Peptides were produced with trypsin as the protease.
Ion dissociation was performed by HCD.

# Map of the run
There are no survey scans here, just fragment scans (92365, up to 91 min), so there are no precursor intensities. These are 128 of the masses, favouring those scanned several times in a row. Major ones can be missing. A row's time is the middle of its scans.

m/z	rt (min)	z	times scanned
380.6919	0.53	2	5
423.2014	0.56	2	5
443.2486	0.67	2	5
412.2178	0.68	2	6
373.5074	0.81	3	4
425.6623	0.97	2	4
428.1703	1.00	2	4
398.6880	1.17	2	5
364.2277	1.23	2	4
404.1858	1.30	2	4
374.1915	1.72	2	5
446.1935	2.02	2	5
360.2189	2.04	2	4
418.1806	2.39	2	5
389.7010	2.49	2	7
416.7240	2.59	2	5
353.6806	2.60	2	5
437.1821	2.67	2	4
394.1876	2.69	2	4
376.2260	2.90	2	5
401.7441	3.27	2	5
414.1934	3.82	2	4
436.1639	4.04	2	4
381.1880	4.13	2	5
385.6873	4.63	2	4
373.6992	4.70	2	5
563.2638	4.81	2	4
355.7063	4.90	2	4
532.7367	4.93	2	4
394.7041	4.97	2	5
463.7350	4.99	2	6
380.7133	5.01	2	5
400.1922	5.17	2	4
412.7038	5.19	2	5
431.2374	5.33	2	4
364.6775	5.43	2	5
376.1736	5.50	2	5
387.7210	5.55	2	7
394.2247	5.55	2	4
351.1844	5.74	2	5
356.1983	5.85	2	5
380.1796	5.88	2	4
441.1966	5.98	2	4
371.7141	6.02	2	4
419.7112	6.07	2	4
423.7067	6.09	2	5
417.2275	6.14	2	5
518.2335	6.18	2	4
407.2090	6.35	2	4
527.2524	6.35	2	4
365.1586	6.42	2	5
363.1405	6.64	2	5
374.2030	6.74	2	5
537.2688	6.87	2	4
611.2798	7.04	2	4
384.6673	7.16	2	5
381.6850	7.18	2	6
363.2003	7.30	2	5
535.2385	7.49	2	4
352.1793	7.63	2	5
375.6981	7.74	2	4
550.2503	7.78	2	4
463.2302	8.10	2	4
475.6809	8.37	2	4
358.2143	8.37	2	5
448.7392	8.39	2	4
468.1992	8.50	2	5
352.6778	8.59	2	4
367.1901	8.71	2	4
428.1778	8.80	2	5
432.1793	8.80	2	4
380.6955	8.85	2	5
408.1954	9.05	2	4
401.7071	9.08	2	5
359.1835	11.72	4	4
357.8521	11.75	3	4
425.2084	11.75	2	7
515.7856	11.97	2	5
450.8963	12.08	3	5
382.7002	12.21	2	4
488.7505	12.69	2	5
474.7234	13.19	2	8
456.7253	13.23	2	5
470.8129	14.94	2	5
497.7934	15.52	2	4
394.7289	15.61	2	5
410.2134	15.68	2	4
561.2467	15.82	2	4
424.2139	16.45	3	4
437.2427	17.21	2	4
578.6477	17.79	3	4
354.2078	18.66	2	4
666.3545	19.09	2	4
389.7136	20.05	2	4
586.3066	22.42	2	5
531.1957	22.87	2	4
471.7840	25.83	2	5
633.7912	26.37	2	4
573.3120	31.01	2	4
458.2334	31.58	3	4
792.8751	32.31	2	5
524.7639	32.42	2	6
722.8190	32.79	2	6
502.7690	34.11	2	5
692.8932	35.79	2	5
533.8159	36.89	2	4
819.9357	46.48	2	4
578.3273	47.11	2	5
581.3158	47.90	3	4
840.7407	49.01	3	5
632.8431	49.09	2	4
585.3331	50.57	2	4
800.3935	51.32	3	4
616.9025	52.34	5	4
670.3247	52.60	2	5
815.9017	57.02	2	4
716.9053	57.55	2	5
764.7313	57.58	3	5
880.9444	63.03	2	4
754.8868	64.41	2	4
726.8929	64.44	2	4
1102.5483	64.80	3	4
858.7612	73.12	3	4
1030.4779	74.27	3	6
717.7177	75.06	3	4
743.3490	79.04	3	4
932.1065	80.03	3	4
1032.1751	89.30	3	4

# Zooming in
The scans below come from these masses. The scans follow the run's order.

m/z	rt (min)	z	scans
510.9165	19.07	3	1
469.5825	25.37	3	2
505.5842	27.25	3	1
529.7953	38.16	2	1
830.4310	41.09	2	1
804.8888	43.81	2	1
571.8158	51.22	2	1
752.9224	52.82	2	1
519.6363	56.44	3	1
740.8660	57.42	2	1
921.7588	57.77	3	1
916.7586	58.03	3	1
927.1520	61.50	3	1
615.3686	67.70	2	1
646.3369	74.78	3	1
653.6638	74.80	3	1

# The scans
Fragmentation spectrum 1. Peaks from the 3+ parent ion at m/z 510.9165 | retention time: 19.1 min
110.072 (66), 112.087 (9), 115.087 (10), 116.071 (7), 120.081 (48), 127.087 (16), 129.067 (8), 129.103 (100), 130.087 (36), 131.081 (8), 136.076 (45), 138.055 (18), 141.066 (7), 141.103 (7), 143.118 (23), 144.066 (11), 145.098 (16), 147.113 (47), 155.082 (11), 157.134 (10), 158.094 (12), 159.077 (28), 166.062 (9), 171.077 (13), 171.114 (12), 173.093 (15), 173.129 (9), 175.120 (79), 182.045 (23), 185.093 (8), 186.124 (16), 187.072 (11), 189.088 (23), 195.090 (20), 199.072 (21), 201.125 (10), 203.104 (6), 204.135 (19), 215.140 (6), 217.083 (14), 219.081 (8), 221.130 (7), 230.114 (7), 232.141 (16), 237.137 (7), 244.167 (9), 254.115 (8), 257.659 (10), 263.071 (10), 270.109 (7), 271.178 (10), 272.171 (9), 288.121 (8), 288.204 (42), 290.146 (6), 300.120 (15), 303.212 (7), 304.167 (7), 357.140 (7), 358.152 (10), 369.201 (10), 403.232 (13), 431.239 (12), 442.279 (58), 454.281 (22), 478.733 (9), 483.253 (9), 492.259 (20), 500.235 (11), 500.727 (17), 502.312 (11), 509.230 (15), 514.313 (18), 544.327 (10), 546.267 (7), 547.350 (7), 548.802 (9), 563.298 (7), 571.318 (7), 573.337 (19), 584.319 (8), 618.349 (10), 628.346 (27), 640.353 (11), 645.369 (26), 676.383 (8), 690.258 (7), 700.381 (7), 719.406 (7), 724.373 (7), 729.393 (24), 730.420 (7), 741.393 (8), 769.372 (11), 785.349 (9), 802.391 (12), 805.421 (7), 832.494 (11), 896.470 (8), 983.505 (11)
Peak labels:
175.12: y(1)+
431.24: y(4)+
544.33: y(5)+
645.37: y(6)+
896.47: y(9)+
983.51: y(10)+
492.26: y(10)++
548.80: y(11)++
584.32: y(12)++
263.07: b(2)+
158.09: y(1)-NH3+
628.35: y(6)-NH3+
483.25: y(10)-H2O++
199.07: b(2)-CH4SO+
300.12: b(3)-CH4SO+
110.07: imm H
112.09: imm R-NH3
Interpretation: DM[+15.9949]TALSGGHTIGQAR, very high

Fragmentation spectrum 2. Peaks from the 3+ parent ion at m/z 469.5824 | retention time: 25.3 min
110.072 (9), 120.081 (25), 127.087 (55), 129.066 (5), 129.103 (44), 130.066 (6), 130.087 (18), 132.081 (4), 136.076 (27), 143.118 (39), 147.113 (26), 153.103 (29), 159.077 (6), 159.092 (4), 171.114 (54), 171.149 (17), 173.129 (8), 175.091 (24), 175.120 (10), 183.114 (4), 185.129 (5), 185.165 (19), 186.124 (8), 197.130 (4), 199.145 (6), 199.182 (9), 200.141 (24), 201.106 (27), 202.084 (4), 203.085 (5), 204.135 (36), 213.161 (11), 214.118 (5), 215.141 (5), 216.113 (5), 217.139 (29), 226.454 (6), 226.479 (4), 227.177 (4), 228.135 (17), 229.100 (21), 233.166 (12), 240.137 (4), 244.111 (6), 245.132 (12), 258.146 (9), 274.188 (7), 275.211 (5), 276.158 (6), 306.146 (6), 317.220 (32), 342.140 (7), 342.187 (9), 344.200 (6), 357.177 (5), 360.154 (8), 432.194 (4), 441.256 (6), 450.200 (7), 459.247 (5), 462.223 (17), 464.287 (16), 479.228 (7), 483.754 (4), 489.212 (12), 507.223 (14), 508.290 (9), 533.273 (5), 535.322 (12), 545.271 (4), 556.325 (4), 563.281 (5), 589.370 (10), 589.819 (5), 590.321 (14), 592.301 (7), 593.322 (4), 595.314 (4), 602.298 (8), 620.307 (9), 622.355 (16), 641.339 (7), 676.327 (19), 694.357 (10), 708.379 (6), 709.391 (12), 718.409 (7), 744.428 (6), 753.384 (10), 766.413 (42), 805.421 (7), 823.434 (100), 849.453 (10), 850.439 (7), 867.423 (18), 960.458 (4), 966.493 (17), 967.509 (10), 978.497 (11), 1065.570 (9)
Peak labels:
147.11: y(1)+
276.16: y(2)+
462.22: y(4)+
590.32: y(5)+
753.38: y(6)+
867.42: y(7)+
966.49: y(8)+
483.75: y(8)++
1065.57: y(9)+
589.82: y(10)++
229.10: b(2)+
342.19: b(3)+
441.26: b(4)+
129.10: y(1)-H2O+
130.09: y(1)-NH3+
258.15: y(2)-H2O+
130.07: y(2)-NH3++
201.11: a(2)+
136.08: imm Y
Interpretation: PMIVVNYKGEEK, very high

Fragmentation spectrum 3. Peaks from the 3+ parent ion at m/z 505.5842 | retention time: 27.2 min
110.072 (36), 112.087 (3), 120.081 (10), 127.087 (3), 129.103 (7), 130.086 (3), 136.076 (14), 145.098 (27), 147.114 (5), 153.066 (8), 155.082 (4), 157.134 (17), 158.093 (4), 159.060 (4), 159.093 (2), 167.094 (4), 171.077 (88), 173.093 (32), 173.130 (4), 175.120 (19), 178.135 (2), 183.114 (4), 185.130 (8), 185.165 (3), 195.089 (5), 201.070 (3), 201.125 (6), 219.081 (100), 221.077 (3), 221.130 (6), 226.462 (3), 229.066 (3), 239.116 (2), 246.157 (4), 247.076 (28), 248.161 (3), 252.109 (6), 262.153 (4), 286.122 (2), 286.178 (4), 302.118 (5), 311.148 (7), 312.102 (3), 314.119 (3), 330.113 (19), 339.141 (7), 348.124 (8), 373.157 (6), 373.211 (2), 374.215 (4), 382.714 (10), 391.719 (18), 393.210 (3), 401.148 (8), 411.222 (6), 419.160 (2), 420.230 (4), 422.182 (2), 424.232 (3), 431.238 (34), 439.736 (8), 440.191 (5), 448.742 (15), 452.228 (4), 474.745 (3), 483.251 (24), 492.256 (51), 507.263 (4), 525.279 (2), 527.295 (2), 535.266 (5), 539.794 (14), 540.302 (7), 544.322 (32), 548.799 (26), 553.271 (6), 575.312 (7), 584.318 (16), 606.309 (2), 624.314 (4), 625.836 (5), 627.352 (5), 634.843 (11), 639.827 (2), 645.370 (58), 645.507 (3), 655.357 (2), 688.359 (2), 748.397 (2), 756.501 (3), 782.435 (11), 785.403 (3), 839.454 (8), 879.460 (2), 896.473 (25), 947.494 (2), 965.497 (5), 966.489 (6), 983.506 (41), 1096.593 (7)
Relative to scan 1, the neutral mass is about 16.00 Da lighter. Recurring here: scan 1's y(4)+, y(5)+, y(6)+, y(9)+, y(10)+, y(10)++, y(11)++ and y(12)++. Shifted by that mass: that scan's b(2)+ to 247.08.
Peak labels:
175.12: y(1)+
246.16: y(2)+
374.22: y(3)+
431.24: y(4)+
544.32: y(5)+
645.37: y(6)+
782.44: y(7)+
391.72: y(7)++
839.45: y(8)+
420.23: y(8)++
896.47: y(9)+
448.74: y(9)++
983.51: y(10)+
492.26: y(10)++
1096.59: y(11)+
548.80: y(11)++
584.32: y(12)++
634.84: y(13)++
247.08: b(2)+
348.12: b(3)+
419.16: b(4)+
158.09: y(1)-NH3+
527.30: y(5)-NH3+
382.71: y(7)-H2O++
411.22: y(8)-H2O++
439.74: y(9)-H2O++
965.50: y(10)-H2O+
483.25: y(10)-H2O++
539.79: y(11)-H2O++
575.31: y(12)-H2O++
625.84: y(13)-H2O++
229.07: b(2)-H2O+
330.11: b(3)-H2O+
401.15: b(4)-H2O+
219.08: a(2)+
145.10: internal-TA-CO
155.08: internal-TA-H2O
157.13: internal-AL-CO
167.09: internal-GH-CO
173.09: internal-TA
173.13: internal-LS-CO
183.11: internal-LS-H2O
185.13: internal-AL
195.09: internal-GH
201.13: internal-LS
239.12: internal-HT
252.11: internal-GGH
286.18: internal-TAL
339.14: internal-SGGH
373.21: internal-TALS
110.07: imm H
112.09: imm R-NH3
Interpretation: DMTALSGGHTIGQAR, very high

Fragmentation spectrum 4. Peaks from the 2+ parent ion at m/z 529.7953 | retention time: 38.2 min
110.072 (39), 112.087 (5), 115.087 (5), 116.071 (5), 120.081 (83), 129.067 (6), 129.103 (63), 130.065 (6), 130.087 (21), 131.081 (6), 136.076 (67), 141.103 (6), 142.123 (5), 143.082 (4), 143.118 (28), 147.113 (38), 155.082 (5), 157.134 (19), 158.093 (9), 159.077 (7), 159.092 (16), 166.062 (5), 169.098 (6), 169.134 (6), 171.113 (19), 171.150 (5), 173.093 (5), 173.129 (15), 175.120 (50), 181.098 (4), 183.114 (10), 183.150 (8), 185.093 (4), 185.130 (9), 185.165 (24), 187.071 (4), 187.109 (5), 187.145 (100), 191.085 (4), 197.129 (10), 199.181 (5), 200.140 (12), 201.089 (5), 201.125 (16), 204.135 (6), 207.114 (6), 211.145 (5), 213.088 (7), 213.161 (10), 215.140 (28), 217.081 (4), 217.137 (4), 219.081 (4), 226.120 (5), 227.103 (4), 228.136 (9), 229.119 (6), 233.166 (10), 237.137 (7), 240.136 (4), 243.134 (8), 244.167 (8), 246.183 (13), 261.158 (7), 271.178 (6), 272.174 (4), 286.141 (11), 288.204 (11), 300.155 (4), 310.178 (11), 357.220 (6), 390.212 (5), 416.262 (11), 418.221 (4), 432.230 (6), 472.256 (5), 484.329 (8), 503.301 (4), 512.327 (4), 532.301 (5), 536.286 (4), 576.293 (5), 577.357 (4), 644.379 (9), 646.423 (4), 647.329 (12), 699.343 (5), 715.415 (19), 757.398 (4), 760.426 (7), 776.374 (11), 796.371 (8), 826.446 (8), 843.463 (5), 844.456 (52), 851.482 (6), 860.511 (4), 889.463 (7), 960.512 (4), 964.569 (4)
Peak labels:
175.12: y(1)+
288.20: y(2)+
416.26: y(3)+
644.38: y(5)+
715.42: y(6)+
844.46: y(7)+
215.14: b(2)+
158.09: y(1)-NH3+
271.18: y(2)-NH3+
826.45: y(7)-H2O+
197.13: b(2)-H2O+
187.15: a(2)+
300.16: internal-ALD
112.09: imm R-NH3
Interpretation: TIEALDQLR, high

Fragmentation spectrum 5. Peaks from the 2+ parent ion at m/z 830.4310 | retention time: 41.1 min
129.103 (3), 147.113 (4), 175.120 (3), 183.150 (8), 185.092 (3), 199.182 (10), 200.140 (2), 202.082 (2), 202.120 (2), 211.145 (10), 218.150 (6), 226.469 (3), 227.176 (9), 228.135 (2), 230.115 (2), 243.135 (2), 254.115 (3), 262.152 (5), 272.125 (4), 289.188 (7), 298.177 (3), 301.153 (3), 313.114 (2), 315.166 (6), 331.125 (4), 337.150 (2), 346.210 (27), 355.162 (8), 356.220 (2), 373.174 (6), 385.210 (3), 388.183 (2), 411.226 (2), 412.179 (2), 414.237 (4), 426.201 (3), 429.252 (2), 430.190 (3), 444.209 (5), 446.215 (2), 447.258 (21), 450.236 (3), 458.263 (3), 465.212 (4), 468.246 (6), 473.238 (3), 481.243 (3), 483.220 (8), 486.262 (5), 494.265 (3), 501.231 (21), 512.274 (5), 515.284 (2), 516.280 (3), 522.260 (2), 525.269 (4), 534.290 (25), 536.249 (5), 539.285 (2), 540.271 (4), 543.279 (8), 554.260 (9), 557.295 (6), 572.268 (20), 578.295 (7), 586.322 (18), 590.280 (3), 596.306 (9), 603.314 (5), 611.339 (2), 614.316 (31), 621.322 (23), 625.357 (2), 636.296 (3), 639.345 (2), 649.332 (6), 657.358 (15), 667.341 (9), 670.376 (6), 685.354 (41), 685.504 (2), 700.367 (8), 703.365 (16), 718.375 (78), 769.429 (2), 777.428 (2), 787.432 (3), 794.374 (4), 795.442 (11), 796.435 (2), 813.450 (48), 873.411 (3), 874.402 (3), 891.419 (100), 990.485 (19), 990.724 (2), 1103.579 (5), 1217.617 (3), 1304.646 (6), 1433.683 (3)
Peak labels:
175.12: y(1)+
262.15: y(2)+
636.30: y(6)+
794.37: y(8)+
891.42: y(9)+
446.22: y(9)++
990.49: y(10)+
1103.58: y(11)+
1217.62: y(12)+
1304.65: y(13)+
1433.68: y(14)+
227.18: b(2)+
356.22: b(3)+
557.30: b(5)+
670.38: b(6)+
873.41: y(9)-H2O+
874.40: y(9)-NH3+
543.28: y(11)-H2O++
539.29: b(5)-H2O+
540.27: b(5)-NH3+
199.18: a(2)+
313.11: internal-ESN-H2O
315.17: internal-SNL
331.13: internal-ESN
414.24: internal-SNLV
444.21: internal-LESN
501.23: internal-PSASTG
Interpretation: LLESNLVPSASTGESR, very high

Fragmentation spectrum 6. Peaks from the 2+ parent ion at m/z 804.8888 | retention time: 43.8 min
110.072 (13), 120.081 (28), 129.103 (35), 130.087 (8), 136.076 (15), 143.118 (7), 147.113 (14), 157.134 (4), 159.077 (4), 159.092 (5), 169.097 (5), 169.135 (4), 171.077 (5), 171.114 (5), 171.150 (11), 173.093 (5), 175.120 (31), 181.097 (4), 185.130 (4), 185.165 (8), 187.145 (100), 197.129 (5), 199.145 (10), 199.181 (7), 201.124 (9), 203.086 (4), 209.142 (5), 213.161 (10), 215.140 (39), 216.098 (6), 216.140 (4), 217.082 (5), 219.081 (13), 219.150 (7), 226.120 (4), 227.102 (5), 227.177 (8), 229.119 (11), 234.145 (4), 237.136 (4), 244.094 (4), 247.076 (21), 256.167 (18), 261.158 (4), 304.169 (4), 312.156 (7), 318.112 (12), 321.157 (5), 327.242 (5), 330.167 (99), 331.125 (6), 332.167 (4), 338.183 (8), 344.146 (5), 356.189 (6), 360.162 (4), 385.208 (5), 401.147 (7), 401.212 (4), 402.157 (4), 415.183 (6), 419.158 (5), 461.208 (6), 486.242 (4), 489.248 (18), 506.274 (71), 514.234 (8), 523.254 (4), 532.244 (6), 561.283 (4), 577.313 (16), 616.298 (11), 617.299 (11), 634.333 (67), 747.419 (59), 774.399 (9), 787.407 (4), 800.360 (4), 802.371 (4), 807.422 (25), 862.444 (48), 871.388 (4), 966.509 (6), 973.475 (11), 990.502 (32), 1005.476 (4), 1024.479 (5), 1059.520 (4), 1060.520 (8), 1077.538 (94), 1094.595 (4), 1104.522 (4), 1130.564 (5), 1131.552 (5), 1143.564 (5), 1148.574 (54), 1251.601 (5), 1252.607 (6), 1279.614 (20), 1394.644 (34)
Peak labels:
175.12: y(1)+
338.18: y(2)+
506.27: y(4)+
577.31: y(5)+
634.33: y(6)+
747.42: y(7)+
862.44: y(8)+
990.50: y(9)+
1077.54: y(10)+
1148.57: y(11)+
1279.61: y(12)+
1394.64: y(13)+
215.14: b(2)+
330.17: b(3)+
461.21: b(4)+
532.24: b(5)+
321.16: y(2)-NH3+
489.25: y(4)-NH3+
973.48: y(9)-NH3+
1059.52: y(10)-H2O+
1130.56: y(11)-H2O+
1131.55: y(11)-NH3+
197.13: b(2)-H2O+
312.16: b(3)-H2O+
514.23: b(5)-H2O+
187.15: a(2)+
143.12: internal-LG-CO
159.08: internal-AS
169.10: internal-AP
171.11: internal-LG
201.12: internal-LD-CO
203.09: internal-MA
216.10: internal-SQ
219.08: internal-DM-CO
226.12: internal-GAP
229.12: internal-LD
244.09: internal-QD
247.08: internal-DM
318.11: internal-DMA
331.13: internal-SQD
360.16: internal-LDM
136.08: imm Y
Interpretation: TLDMASQDLGAPAYR, very high

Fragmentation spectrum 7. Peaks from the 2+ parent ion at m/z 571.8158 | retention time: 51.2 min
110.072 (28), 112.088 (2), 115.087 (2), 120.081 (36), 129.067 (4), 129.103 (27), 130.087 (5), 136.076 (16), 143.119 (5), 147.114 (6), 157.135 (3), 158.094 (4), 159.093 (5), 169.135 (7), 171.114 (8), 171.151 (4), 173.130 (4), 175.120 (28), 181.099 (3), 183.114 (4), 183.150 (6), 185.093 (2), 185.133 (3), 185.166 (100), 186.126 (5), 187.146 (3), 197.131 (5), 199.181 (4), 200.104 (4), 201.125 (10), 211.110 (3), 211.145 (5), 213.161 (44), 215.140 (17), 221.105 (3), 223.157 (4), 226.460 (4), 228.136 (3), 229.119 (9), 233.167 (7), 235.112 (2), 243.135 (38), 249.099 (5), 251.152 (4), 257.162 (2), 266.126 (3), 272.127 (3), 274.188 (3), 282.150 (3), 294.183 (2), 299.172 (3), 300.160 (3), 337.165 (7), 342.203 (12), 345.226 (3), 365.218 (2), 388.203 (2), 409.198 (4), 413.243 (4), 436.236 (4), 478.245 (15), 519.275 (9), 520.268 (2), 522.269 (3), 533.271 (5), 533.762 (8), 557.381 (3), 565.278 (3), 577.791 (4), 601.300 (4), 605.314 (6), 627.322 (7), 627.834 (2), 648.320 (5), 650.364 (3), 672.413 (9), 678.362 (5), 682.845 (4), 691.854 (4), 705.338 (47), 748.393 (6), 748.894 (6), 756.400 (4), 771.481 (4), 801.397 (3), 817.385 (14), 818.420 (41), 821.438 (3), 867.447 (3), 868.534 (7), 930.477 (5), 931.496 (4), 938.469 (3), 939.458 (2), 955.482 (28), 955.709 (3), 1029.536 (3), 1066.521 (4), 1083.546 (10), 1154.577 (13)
Peak labels:
175.12: y(1)+
605.31: y(5)+
817.39: y(7)+
409.20: y(7)++
930.48: y(8)+
1029.54: y(9)+
213.16: b(2)+
158.09: y(1)-NH3+
185.17: a(2)+
112.09: imm R-NH3
Interpretation: IVIPDGMELR, high
Likely interfering peptide: VGDPVDLVGIR (2+), giving b(3)+ 272.13, y(3)+ 345.23, y(5)+ 557.38, y(7)+ 771.48, y(8)+ 868.53

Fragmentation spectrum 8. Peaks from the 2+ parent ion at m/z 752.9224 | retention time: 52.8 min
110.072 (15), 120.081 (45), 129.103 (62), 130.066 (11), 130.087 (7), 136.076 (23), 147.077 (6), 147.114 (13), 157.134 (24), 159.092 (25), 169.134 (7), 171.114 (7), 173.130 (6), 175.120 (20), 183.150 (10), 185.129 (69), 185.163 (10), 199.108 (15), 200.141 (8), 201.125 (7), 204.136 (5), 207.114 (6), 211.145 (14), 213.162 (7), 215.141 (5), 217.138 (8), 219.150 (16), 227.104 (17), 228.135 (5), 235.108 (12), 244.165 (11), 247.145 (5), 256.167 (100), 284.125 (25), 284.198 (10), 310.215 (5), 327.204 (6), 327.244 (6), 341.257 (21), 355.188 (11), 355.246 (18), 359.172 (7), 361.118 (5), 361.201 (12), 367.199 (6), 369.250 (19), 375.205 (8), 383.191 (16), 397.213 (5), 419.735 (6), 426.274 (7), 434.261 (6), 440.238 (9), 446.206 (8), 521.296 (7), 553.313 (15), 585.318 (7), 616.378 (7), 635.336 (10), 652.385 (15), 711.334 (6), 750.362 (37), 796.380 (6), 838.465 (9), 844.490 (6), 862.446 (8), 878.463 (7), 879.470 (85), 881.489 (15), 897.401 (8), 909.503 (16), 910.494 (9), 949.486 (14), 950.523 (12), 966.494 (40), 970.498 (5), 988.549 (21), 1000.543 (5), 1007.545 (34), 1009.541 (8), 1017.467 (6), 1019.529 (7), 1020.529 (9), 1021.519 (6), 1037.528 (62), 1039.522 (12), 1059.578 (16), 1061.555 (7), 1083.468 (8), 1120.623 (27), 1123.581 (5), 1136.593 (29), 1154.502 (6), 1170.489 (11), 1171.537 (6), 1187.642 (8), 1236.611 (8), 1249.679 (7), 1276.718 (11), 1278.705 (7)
Peak labels:
147.11: y(1)+
434.26: y(4)+
521.30: y(5)+
635.34: y(6)+
879.47: y(8)+
440.24: y(8)++
966.49: y(9)+
1037.53: y(10)+
1136.59: y(11)+
1249.68: y(12)+
185.13: b(2)+
256.17: b(3)+
369.25: b(4)+
129.10: y(1)-H2O+
130.09: y(1)-NH3+
383.19: y(7)-NH3++
862.45: y(8)-NH3+
1019.53: y(10)-H2O+
157.13: a(2)+
341.26: a(4)+
284.20: internal-ALV
359.17: internal-PFN
446.21: internal-SPFN
120.08: imm F
Interpretation: IAALVASPFNSSLSK, very high
Likely interfering peptide: FSVSGEGEGDATYGK (2+), giving y(2)+ 204.14, b(2)+ 235.11, y(3)+ 367.20, y(7)+ 711.33, y(9)+ 897.40, y(11)+ 1083.47, y(12)+ 1170.49

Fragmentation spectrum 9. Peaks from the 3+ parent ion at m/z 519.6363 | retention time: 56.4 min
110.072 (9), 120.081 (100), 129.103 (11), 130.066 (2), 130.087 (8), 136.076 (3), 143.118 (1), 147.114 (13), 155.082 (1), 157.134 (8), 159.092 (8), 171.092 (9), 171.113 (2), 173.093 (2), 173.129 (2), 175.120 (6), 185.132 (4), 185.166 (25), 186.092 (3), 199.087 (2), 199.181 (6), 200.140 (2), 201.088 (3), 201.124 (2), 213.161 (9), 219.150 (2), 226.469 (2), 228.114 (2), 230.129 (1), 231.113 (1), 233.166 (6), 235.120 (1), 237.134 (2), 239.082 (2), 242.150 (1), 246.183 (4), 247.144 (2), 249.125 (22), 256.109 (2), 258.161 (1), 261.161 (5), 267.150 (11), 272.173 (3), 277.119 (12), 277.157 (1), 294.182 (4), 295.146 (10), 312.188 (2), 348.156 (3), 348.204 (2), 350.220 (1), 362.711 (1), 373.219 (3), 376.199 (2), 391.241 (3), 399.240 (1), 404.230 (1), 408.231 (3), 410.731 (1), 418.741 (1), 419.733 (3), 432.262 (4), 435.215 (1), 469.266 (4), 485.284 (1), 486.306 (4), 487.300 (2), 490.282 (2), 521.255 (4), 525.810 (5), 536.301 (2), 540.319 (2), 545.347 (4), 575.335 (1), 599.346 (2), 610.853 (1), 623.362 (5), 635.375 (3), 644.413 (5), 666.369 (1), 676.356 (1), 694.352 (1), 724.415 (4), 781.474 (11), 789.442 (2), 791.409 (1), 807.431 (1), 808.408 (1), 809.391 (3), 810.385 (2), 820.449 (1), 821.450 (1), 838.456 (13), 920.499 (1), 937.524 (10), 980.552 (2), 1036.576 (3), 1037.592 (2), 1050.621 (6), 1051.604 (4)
Peak labels:
175.12: y(1)+
272.17: y(2)+
373.22: y(3)+
486.31: y(4)+
623.36: y(5)+
312.19: y(5)++
724.42: y(6)+
362.71: y(6)++
838.46: y(7)+
419.73: y(7)++
937.52: y(8)+
469.27: y(8)++
1050.62: y(9)+
525.81: y(9)++
599.35: y(10)++
213.16: b(2)+
536.30: b(9)++
820.45: y(7)-H2O+
410.73: y(7)-H2O++
920.50: y(8)-NH3+
185.17: a(2)+
219.15: internal-VF-CO
233.17: internal-FL-CO
247.14: internal-VF
261.16: internal-FL
267.15: internal-FF-CO
295.15: internal-FF
408.23: internal-FFL
110.07: imm H
120.08: imm F
Interpretation: IVFFLVNTHLTPR, very high

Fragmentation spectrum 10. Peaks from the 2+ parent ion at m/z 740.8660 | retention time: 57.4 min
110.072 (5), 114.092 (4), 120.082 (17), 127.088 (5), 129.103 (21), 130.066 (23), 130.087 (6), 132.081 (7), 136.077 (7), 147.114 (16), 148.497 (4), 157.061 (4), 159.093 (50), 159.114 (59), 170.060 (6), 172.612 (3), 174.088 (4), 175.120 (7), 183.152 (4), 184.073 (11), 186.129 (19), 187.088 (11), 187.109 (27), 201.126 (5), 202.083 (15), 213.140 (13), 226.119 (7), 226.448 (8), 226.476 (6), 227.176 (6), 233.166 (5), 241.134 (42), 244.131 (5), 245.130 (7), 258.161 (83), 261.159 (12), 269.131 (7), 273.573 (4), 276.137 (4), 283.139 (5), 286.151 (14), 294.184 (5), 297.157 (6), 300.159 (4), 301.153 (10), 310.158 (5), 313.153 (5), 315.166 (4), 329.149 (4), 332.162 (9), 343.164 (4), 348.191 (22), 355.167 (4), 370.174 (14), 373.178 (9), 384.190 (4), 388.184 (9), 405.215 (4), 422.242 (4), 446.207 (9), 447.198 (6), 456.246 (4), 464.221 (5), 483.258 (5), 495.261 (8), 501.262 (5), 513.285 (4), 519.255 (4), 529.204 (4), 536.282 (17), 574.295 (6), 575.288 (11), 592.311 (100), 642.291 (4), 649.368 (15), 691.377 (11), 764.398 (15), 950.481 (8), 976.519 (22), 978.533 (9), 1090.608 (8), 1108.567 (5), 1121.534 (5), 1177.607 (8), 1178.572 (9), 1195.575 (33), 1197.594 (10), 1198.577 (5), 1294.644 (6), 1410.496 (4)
Peak labels:
147.11: y(1)+
294.18: y(2)+
422.24: y(3)+
536.28: y(4)+
649.37: y(5)+
764.40: y(6)+
950.48: y(7)+
1195.58: y(10)+
1294.64: y(11)+
286.15: b(2)+
129.10: y(1)-H2O+
130.09: y(1)-NH3+
405.22: y(3)-NH3+
519.26: y(4)-NH3+
258.16: a(2)+
226.12: internal-VSG-H2O
244.13: internal-VSG
343.16: internal-DLN
120.08: imm F
159.09: imm W
Interpretation: WVSGTWDLNQFK, very high

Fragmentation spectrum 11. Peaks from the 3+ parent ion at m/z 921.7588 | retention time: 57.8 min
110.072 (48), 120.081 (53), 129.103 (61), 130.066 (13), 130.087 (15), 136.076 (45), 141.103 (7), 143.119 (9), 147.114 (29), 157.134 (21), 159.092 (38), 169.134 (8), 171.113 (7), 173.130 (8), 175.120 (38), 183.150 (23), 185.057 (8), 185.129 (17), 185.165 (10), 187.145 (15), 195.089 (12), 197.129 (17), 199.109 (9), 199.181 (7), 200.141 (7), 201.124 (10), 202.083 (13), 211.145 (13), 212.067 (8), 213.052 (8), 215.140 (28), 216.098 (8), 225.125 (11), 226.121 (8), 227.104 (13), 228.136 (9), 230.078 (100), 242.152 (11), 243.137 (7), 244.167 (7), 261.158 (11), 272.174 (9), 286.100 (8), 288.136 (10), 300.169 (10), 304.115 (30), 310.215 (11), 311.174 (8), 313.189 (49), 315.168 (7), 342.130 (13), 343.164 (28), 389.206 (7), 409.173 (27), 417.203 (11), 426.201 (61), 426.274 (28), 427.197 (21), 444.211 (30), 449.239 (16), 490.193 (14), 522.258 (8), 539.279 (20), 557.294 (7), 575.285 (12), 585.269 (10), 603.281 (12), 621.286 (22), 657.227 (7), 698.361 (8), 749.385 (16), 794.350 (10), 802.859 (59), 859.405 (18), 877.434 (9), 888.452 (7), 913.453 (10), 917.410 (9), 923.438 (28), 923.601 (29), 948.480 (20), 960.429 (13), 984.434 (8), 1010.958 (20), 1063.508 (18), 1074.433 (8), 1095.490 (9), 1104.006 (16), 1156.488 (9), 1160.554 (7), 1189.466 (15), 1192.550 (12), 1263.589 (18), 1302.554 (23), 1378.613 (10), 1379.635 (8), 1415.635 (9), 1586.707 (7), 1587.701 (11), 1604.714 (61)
Peak labels: no ion series assigned
Interpretation: no peptide assigned

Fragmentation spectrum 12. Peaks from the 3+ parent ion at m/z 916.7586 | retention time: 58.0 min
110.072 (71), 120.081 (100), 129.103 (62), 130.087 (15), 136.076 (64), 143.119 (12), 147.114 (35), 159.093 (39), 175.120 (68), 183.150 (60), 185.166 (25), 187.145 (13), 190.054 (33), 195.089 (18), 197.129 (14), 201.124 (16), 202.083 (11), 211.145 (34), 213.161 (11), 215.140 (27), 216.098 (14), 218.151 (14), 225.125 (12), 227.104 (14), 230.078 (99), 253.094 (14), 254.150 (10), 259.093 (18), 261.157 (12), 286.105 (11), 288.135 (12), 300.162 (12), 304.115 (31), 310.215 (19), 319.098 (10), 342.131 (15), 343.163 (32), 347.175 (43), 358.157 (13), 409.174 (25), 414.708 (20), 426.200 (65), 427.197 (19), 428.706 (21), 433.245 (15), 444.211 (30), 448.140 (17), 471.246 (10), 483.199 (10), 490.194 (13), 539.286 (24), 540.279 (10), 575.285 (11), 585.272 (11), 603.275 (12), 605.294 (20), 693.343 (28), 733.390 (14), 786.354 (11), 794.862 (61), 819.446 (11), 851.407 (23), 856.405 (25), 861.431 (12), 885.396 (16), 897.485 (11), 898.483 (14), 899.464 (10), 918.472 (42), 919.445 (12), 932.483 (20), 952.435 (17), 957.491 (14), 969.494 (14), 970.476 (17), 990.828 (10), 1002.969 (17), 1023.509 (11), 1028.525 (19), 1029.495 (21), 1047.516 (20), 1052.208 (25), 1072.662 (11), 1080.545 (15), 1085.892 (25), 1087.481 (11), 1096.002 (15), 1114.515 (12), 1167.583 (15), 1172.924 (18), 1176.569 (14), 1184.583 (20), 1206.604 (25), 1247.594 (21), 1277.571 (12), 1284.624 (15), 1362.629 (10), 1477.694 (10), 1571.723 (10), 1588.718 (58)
Peak labels:
147.11: y(1)+
261.16: y(2)+
433.25: y(4)+
605.29: y(6)+
733.39: y(7)+
932.48: y(9)+
1047.52: y(10)+
1176.57: y(11)+
1247.59: y(12)+
1362.63: y(13)+
1588.72: y(15)+
794.86: y(15)++
851.41: y(16)++
952.44: y(18)++
1002.97: y(19)++
1096.00: y(20)++
230.08: b(2)+
343.16: b(3)+
444.21: b(4)+
1571.72: b(14)+
129.10: y(1)-H2O+
130.09: y(1)-NH3+
1029.50: y(10)-H2O+
786.35: y(15)-NH3++
1087.48: y(20)-NH3++
426.20: b(4)-H2O+
539.29: b(5)-H2O+
202.08: a(2)+
286.11: internal-TSD-H2O
304.12: internal-TSD
342.13: internal-PED
490.19: internal-WTSD
159.09: imm W
Interpretation: DNLTLWTSDLPEDAEDAQKGDATNK isolated at M+1, very high

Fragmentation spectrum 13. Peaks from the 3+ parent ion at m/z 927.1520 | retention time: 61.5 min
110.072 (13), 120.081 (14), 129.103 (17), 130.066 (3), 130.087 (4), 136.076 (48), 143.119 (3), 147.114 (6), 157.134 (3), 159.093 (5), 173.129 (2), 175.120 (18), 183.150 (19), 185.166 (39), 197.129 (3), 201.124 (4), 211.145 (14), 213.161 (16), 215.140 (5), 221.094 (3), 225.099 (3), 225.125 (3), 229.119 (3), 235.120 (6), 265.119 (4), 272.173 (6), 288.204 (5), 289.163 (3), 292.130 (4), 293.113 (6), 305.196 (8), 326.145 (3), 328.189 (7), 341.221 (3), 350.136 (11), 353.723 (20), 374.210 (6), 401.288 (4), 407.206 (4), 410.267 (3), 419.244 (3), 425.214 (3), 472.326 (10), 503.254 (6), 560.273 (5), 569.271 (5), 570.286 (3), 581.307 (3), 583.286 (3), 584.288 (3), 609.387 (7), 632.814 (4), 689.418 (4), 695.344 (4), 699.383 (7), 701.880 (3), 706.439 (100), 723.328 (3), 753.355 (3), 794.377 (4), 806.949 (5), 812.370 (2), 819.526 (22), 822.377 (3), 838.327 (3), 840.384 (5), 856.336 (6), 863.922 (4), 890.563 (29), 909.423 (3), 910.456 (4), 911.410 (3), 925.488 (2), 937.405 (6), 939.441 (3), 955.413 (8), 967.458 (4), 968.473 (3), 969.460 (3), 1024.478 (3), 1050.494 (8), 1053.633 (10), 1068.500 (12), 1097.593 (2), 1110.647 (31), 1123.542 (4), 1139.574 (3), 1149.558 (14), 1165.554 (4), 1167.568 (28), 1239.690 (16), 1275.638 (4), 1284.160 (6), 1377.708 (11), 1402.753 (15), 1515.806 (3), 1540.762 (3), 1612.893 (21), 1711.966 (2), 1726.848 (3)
Peak labels:
175.12: y(1)+
288.20: y(2)+
401.29: y(3)+
472.33: y(4)+
609.39: y(5)+
305.20: y(5)++
706.44: y(6)+
353.72: y(6)++
819.53: y(7)+
410.27: y(7)++
890.56: y(8)+
1053.63: y(9)+
1110.65: y(10)+
1239.69: y(11)+
1402.75: y(12)+
701.88: y(12)++
1612.89: y(14)+
806.95: y(14)++
1711.97: y(15)+
1284.16: y(24)++
213.16: b(2)+
328.19: b(3)+
967.46: b(10)+
1068.50: b(11)+
1167.57: b(12)+
584.29: b(12)++
632.81: b(13)++
1377.71: b(14)+
1540.76: b(15)+
1726.85: b(17)+
863.92: b(17)++
689.42: y(6)-NH3+
1275.64: y(24)-NH3++
1050.49: b(11)-H2O+
1149.56: b(12)-H2O+
185.17: a(2)+
1139.57: a(12)+
173.13: internal-TV-CO
183.15: internal-PI-CO
197.13: internal-VP
201.12: internal-TV
211.15: internal-PI
221.09: internal-GY
225.10: internal-SH
229.12: internal-LD
235.12: internal-PH
265.12: internal-YE-CO
292.13: internal-GYA
293.11: internal-YE
326.15: internal-SHT
350.14: internal-YEG
374.21: internal-PIY
419.24: internal-ALPH
425.21: internal-VSHT
503.25: internal-PIYE
560.27: internal-PIYEG
110.07: imm H
136.08: imm Y
Interpretation: VLDSGDGVSHTVPIYEGYALPHAILR, very high

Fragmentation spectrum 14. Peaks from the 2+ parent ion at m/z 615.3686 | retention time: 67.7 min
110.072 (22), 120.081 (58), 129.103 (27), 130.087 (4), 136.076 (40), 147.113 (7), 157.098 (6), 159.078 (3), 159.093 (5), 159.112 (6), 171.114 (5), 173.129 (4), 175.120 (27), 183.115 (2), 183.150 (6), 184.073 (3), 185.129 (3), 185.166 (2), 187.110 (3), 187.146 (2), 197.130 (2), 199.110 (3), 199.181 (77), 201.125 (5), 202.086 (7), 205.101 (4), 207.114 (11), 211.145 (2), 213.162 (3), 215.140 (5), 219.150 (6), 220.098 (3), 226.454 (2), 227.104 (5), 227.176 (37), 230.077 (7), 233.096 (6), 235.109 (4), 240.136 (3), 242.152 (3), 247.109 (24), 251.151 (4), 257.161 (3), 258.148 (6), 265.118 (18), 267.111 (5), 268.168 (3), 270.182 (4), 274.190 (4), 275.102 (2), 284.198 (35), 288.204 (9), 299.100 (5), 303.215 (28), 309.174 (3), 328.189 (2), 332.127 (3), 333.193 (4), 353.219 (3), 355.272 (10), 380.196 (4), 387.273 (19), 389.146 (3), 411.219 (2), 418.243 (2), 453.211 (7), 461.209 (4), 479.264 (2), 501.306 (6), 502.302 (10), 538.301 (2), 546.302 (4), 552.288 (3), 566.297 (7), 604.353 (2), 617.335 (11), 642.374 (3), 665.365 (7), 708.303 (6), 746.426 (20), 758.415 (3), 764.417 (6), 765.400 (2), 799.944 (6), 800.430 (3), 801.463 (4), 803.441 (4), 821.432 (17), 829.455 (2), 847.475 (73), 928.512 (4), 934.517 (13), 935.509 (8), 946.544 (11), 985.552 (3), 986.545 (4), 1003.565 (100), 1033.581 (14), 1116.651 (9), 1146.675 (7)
Peak labels:
175.12: y(1)+
274.19: y(2)+
387.27: y(3)+
502.30: y(4)+
746.43: y(6)+
847.48: y(7)+
946.54: y(8)+
1003.57: y(9)+
1116.65: y(10)+
227.18: b(2)+
284.20: b(3)+
257.16: y(2)-NH3+
985.55: y(9)-H2O+
986.55: y(9)-NH3+
199.18: a(2)+
129.10: internal-GV-CO
157.10: internal-GV
171.11: internal-LG
173.13: internal-VT-CO
183.12: internal-VT-H2O
185.17: internal-IV-CO
201.13: internal-VT
205.10: internal-TM-CO
213.16: internal-IV
233.10: internal-TM
240.14: internal-GVT-H2O
258.15: internal-GVT
270.18: internal-LGV
328.19: internal-DIV
461.21: internal-TMLD
Interpretation: LLGVTMLDIVR, very high

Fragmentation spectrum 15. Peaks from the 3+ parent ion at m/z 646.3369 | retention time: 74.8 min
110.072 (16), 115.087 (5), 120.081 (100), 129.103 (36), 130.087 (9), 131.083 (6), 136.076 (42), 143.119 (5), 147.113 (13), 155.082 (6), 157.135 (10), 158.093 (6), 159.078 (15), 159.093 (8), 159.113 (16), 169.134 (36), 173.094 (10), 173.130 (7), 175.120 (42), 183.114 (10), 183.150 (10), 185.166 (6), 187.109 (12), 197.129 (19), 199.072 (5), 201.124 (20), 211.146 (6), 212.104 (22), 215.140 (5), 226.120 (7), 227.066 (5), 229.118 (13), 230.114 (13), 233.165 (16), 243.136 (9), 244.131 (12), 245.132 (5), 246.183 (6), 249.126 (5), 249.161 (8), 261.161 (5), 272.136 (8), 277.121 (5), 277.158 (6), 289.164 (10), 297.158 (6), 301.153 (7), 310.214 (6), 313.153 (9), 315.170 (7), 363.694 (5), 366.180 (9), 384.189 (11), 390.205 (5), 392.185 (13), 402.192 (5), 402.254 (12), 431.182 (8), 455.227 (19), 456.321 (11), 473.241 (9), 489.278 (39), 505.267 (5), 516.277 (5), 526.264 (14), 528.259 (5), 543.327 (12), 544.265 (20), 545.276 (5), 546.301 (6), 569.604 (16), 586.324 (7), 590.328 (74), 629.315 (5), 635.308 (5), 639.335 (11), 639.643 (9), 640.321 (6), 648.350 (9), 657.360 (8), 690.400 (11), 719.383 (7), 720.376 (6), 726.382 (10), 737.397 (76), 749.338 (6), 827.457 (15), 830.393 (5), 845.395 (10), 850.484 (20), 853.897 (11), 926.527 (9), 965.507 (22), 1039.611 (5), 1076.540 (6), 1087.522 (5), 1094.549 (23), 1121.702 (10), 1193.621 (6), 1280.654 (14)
Peak labels:
175.12: y(1)+
289.16: y(2)+
402.25: y(3)+
489.28: y(4)+
590.33: y(5)+
737.40: y(6)+
850.48: y(7)+
965.51: y(8)+
1094.55: y(9)+
1193.62: y(10)+
1280.65: y(11)+
159.08: b(2)+
230.11: b(3)+
301.15: b(4)+
473.24: b(6)+
657.36: b(8)+
1087.52: b(12)+
158.09: y(1)-NH3+
272.14: y(2)-NH3+
719.38: y(6)-H2O+
720.38: y(6)-NH3+
1076.54: y(9)-H2O+
212.10: b(3)-H2O+
384.19: b(5)-H2O+
455.23: b(6)-H2O+
526.26: b(7)-H2O+
726.38: b(9)-H2O+
131.08: a(2)+
155.08: internal-AT-H2O
159.11: internal-SV-CO
173.09: internal-AT
173.13: internal-IS-CO
183.11: internal-IS-H2O
187.11: internal-SV
201.12: internal-IS
226.12: internal-AAT-H2O
233.17: internal-LF-CO
244.13: internal-AAT
249.13: internal-FT
261.16: internal-LF
297.16: internal-SLN-H2O
315.17: internal-SLN
431.18: internal-SVED
120.08: imm F
Interpretation: ASAATAAISVEDLFTSLNR, very high
Likely interfering peptide: LDYLDLYLVHFPVATR (3+), giving b(2)+ 229.12, b(3)+ 392.19, b(4)+ 505.27, y(5)+ 543.33, y(6)+ 690.40, y(7)+ 827.46, y(8)+ 926.53, y(9)+ 1039.61

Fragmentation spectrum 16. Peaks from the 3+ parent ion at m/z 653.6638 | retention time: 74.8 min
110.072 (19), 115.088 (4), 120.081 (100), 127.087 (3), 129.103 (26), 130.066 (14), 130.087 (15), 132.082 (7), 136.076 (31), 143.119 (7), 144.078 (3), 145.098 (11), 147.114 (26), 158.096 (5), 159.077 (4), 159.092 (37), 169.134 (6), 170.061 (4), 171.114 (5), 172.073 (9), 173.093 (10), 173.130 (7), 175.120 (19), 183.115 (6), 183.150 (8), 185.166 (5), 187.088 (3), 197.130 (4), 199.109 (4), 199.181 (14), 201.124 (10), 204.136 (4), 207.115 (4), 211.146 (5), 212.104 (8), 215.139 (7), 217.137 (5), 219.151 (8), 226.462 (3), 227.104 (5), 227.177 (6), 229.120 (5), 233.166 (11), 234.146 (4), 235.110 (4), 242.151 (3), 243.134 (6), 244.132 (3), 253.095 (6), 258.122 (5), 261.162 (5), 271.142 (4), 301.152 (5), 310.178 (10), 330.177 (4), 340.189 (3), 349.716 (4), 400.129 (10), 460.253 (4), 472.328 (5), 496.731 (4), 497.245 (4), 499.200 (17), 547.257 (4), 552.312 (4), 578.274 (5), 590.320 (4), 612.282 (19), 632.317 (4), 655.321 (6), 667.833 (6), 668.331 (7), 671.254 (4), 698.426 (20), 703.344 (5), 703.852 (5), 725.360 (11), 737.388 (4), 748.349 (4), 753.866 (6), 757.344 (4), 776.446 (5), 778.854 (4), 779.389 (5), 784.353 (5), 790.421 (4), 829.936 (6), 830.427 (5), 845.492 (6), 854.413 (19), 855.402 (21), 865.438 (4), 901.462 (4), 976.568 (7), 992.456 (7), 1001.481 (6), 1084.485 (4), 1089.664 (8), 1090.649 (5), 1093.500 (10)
Peak labels: no ion series assigned
Interpretation: no peptide assigned

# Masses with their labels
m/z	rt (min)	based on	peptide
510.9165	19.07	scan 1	DM[+15.9949]TALSGGHTIGQAR
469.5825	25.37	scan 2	PMIVVNYKGEEK
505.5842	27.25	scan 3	DMTALSGGHTIGQAR
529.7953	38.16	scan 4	TIEALDQLR
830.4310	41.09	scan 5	LLESNLVPSASTGESR
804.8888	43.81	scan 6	TLDMASQDLGAPAYR
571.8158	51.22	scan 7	IVIPDGMELR
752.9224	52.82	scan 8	IAALVASPFNSSLSK
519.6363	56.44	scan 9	IVFFLVNTHLTPR
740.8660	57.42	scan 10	WVSGTWDLNQFK
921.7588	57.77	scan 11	unknown
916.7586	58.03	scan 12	DNLTLWTSDLPEDAEDAQKGDATNK isolated at M+1
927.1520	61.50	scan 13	VLDSGDGVSHTVPIYEGYALPHAILR
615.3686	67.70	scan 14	LLGVTMLDIVR
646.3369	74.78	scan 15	ASAATAAISVEDLFTSLNR
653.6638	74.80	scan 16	unknown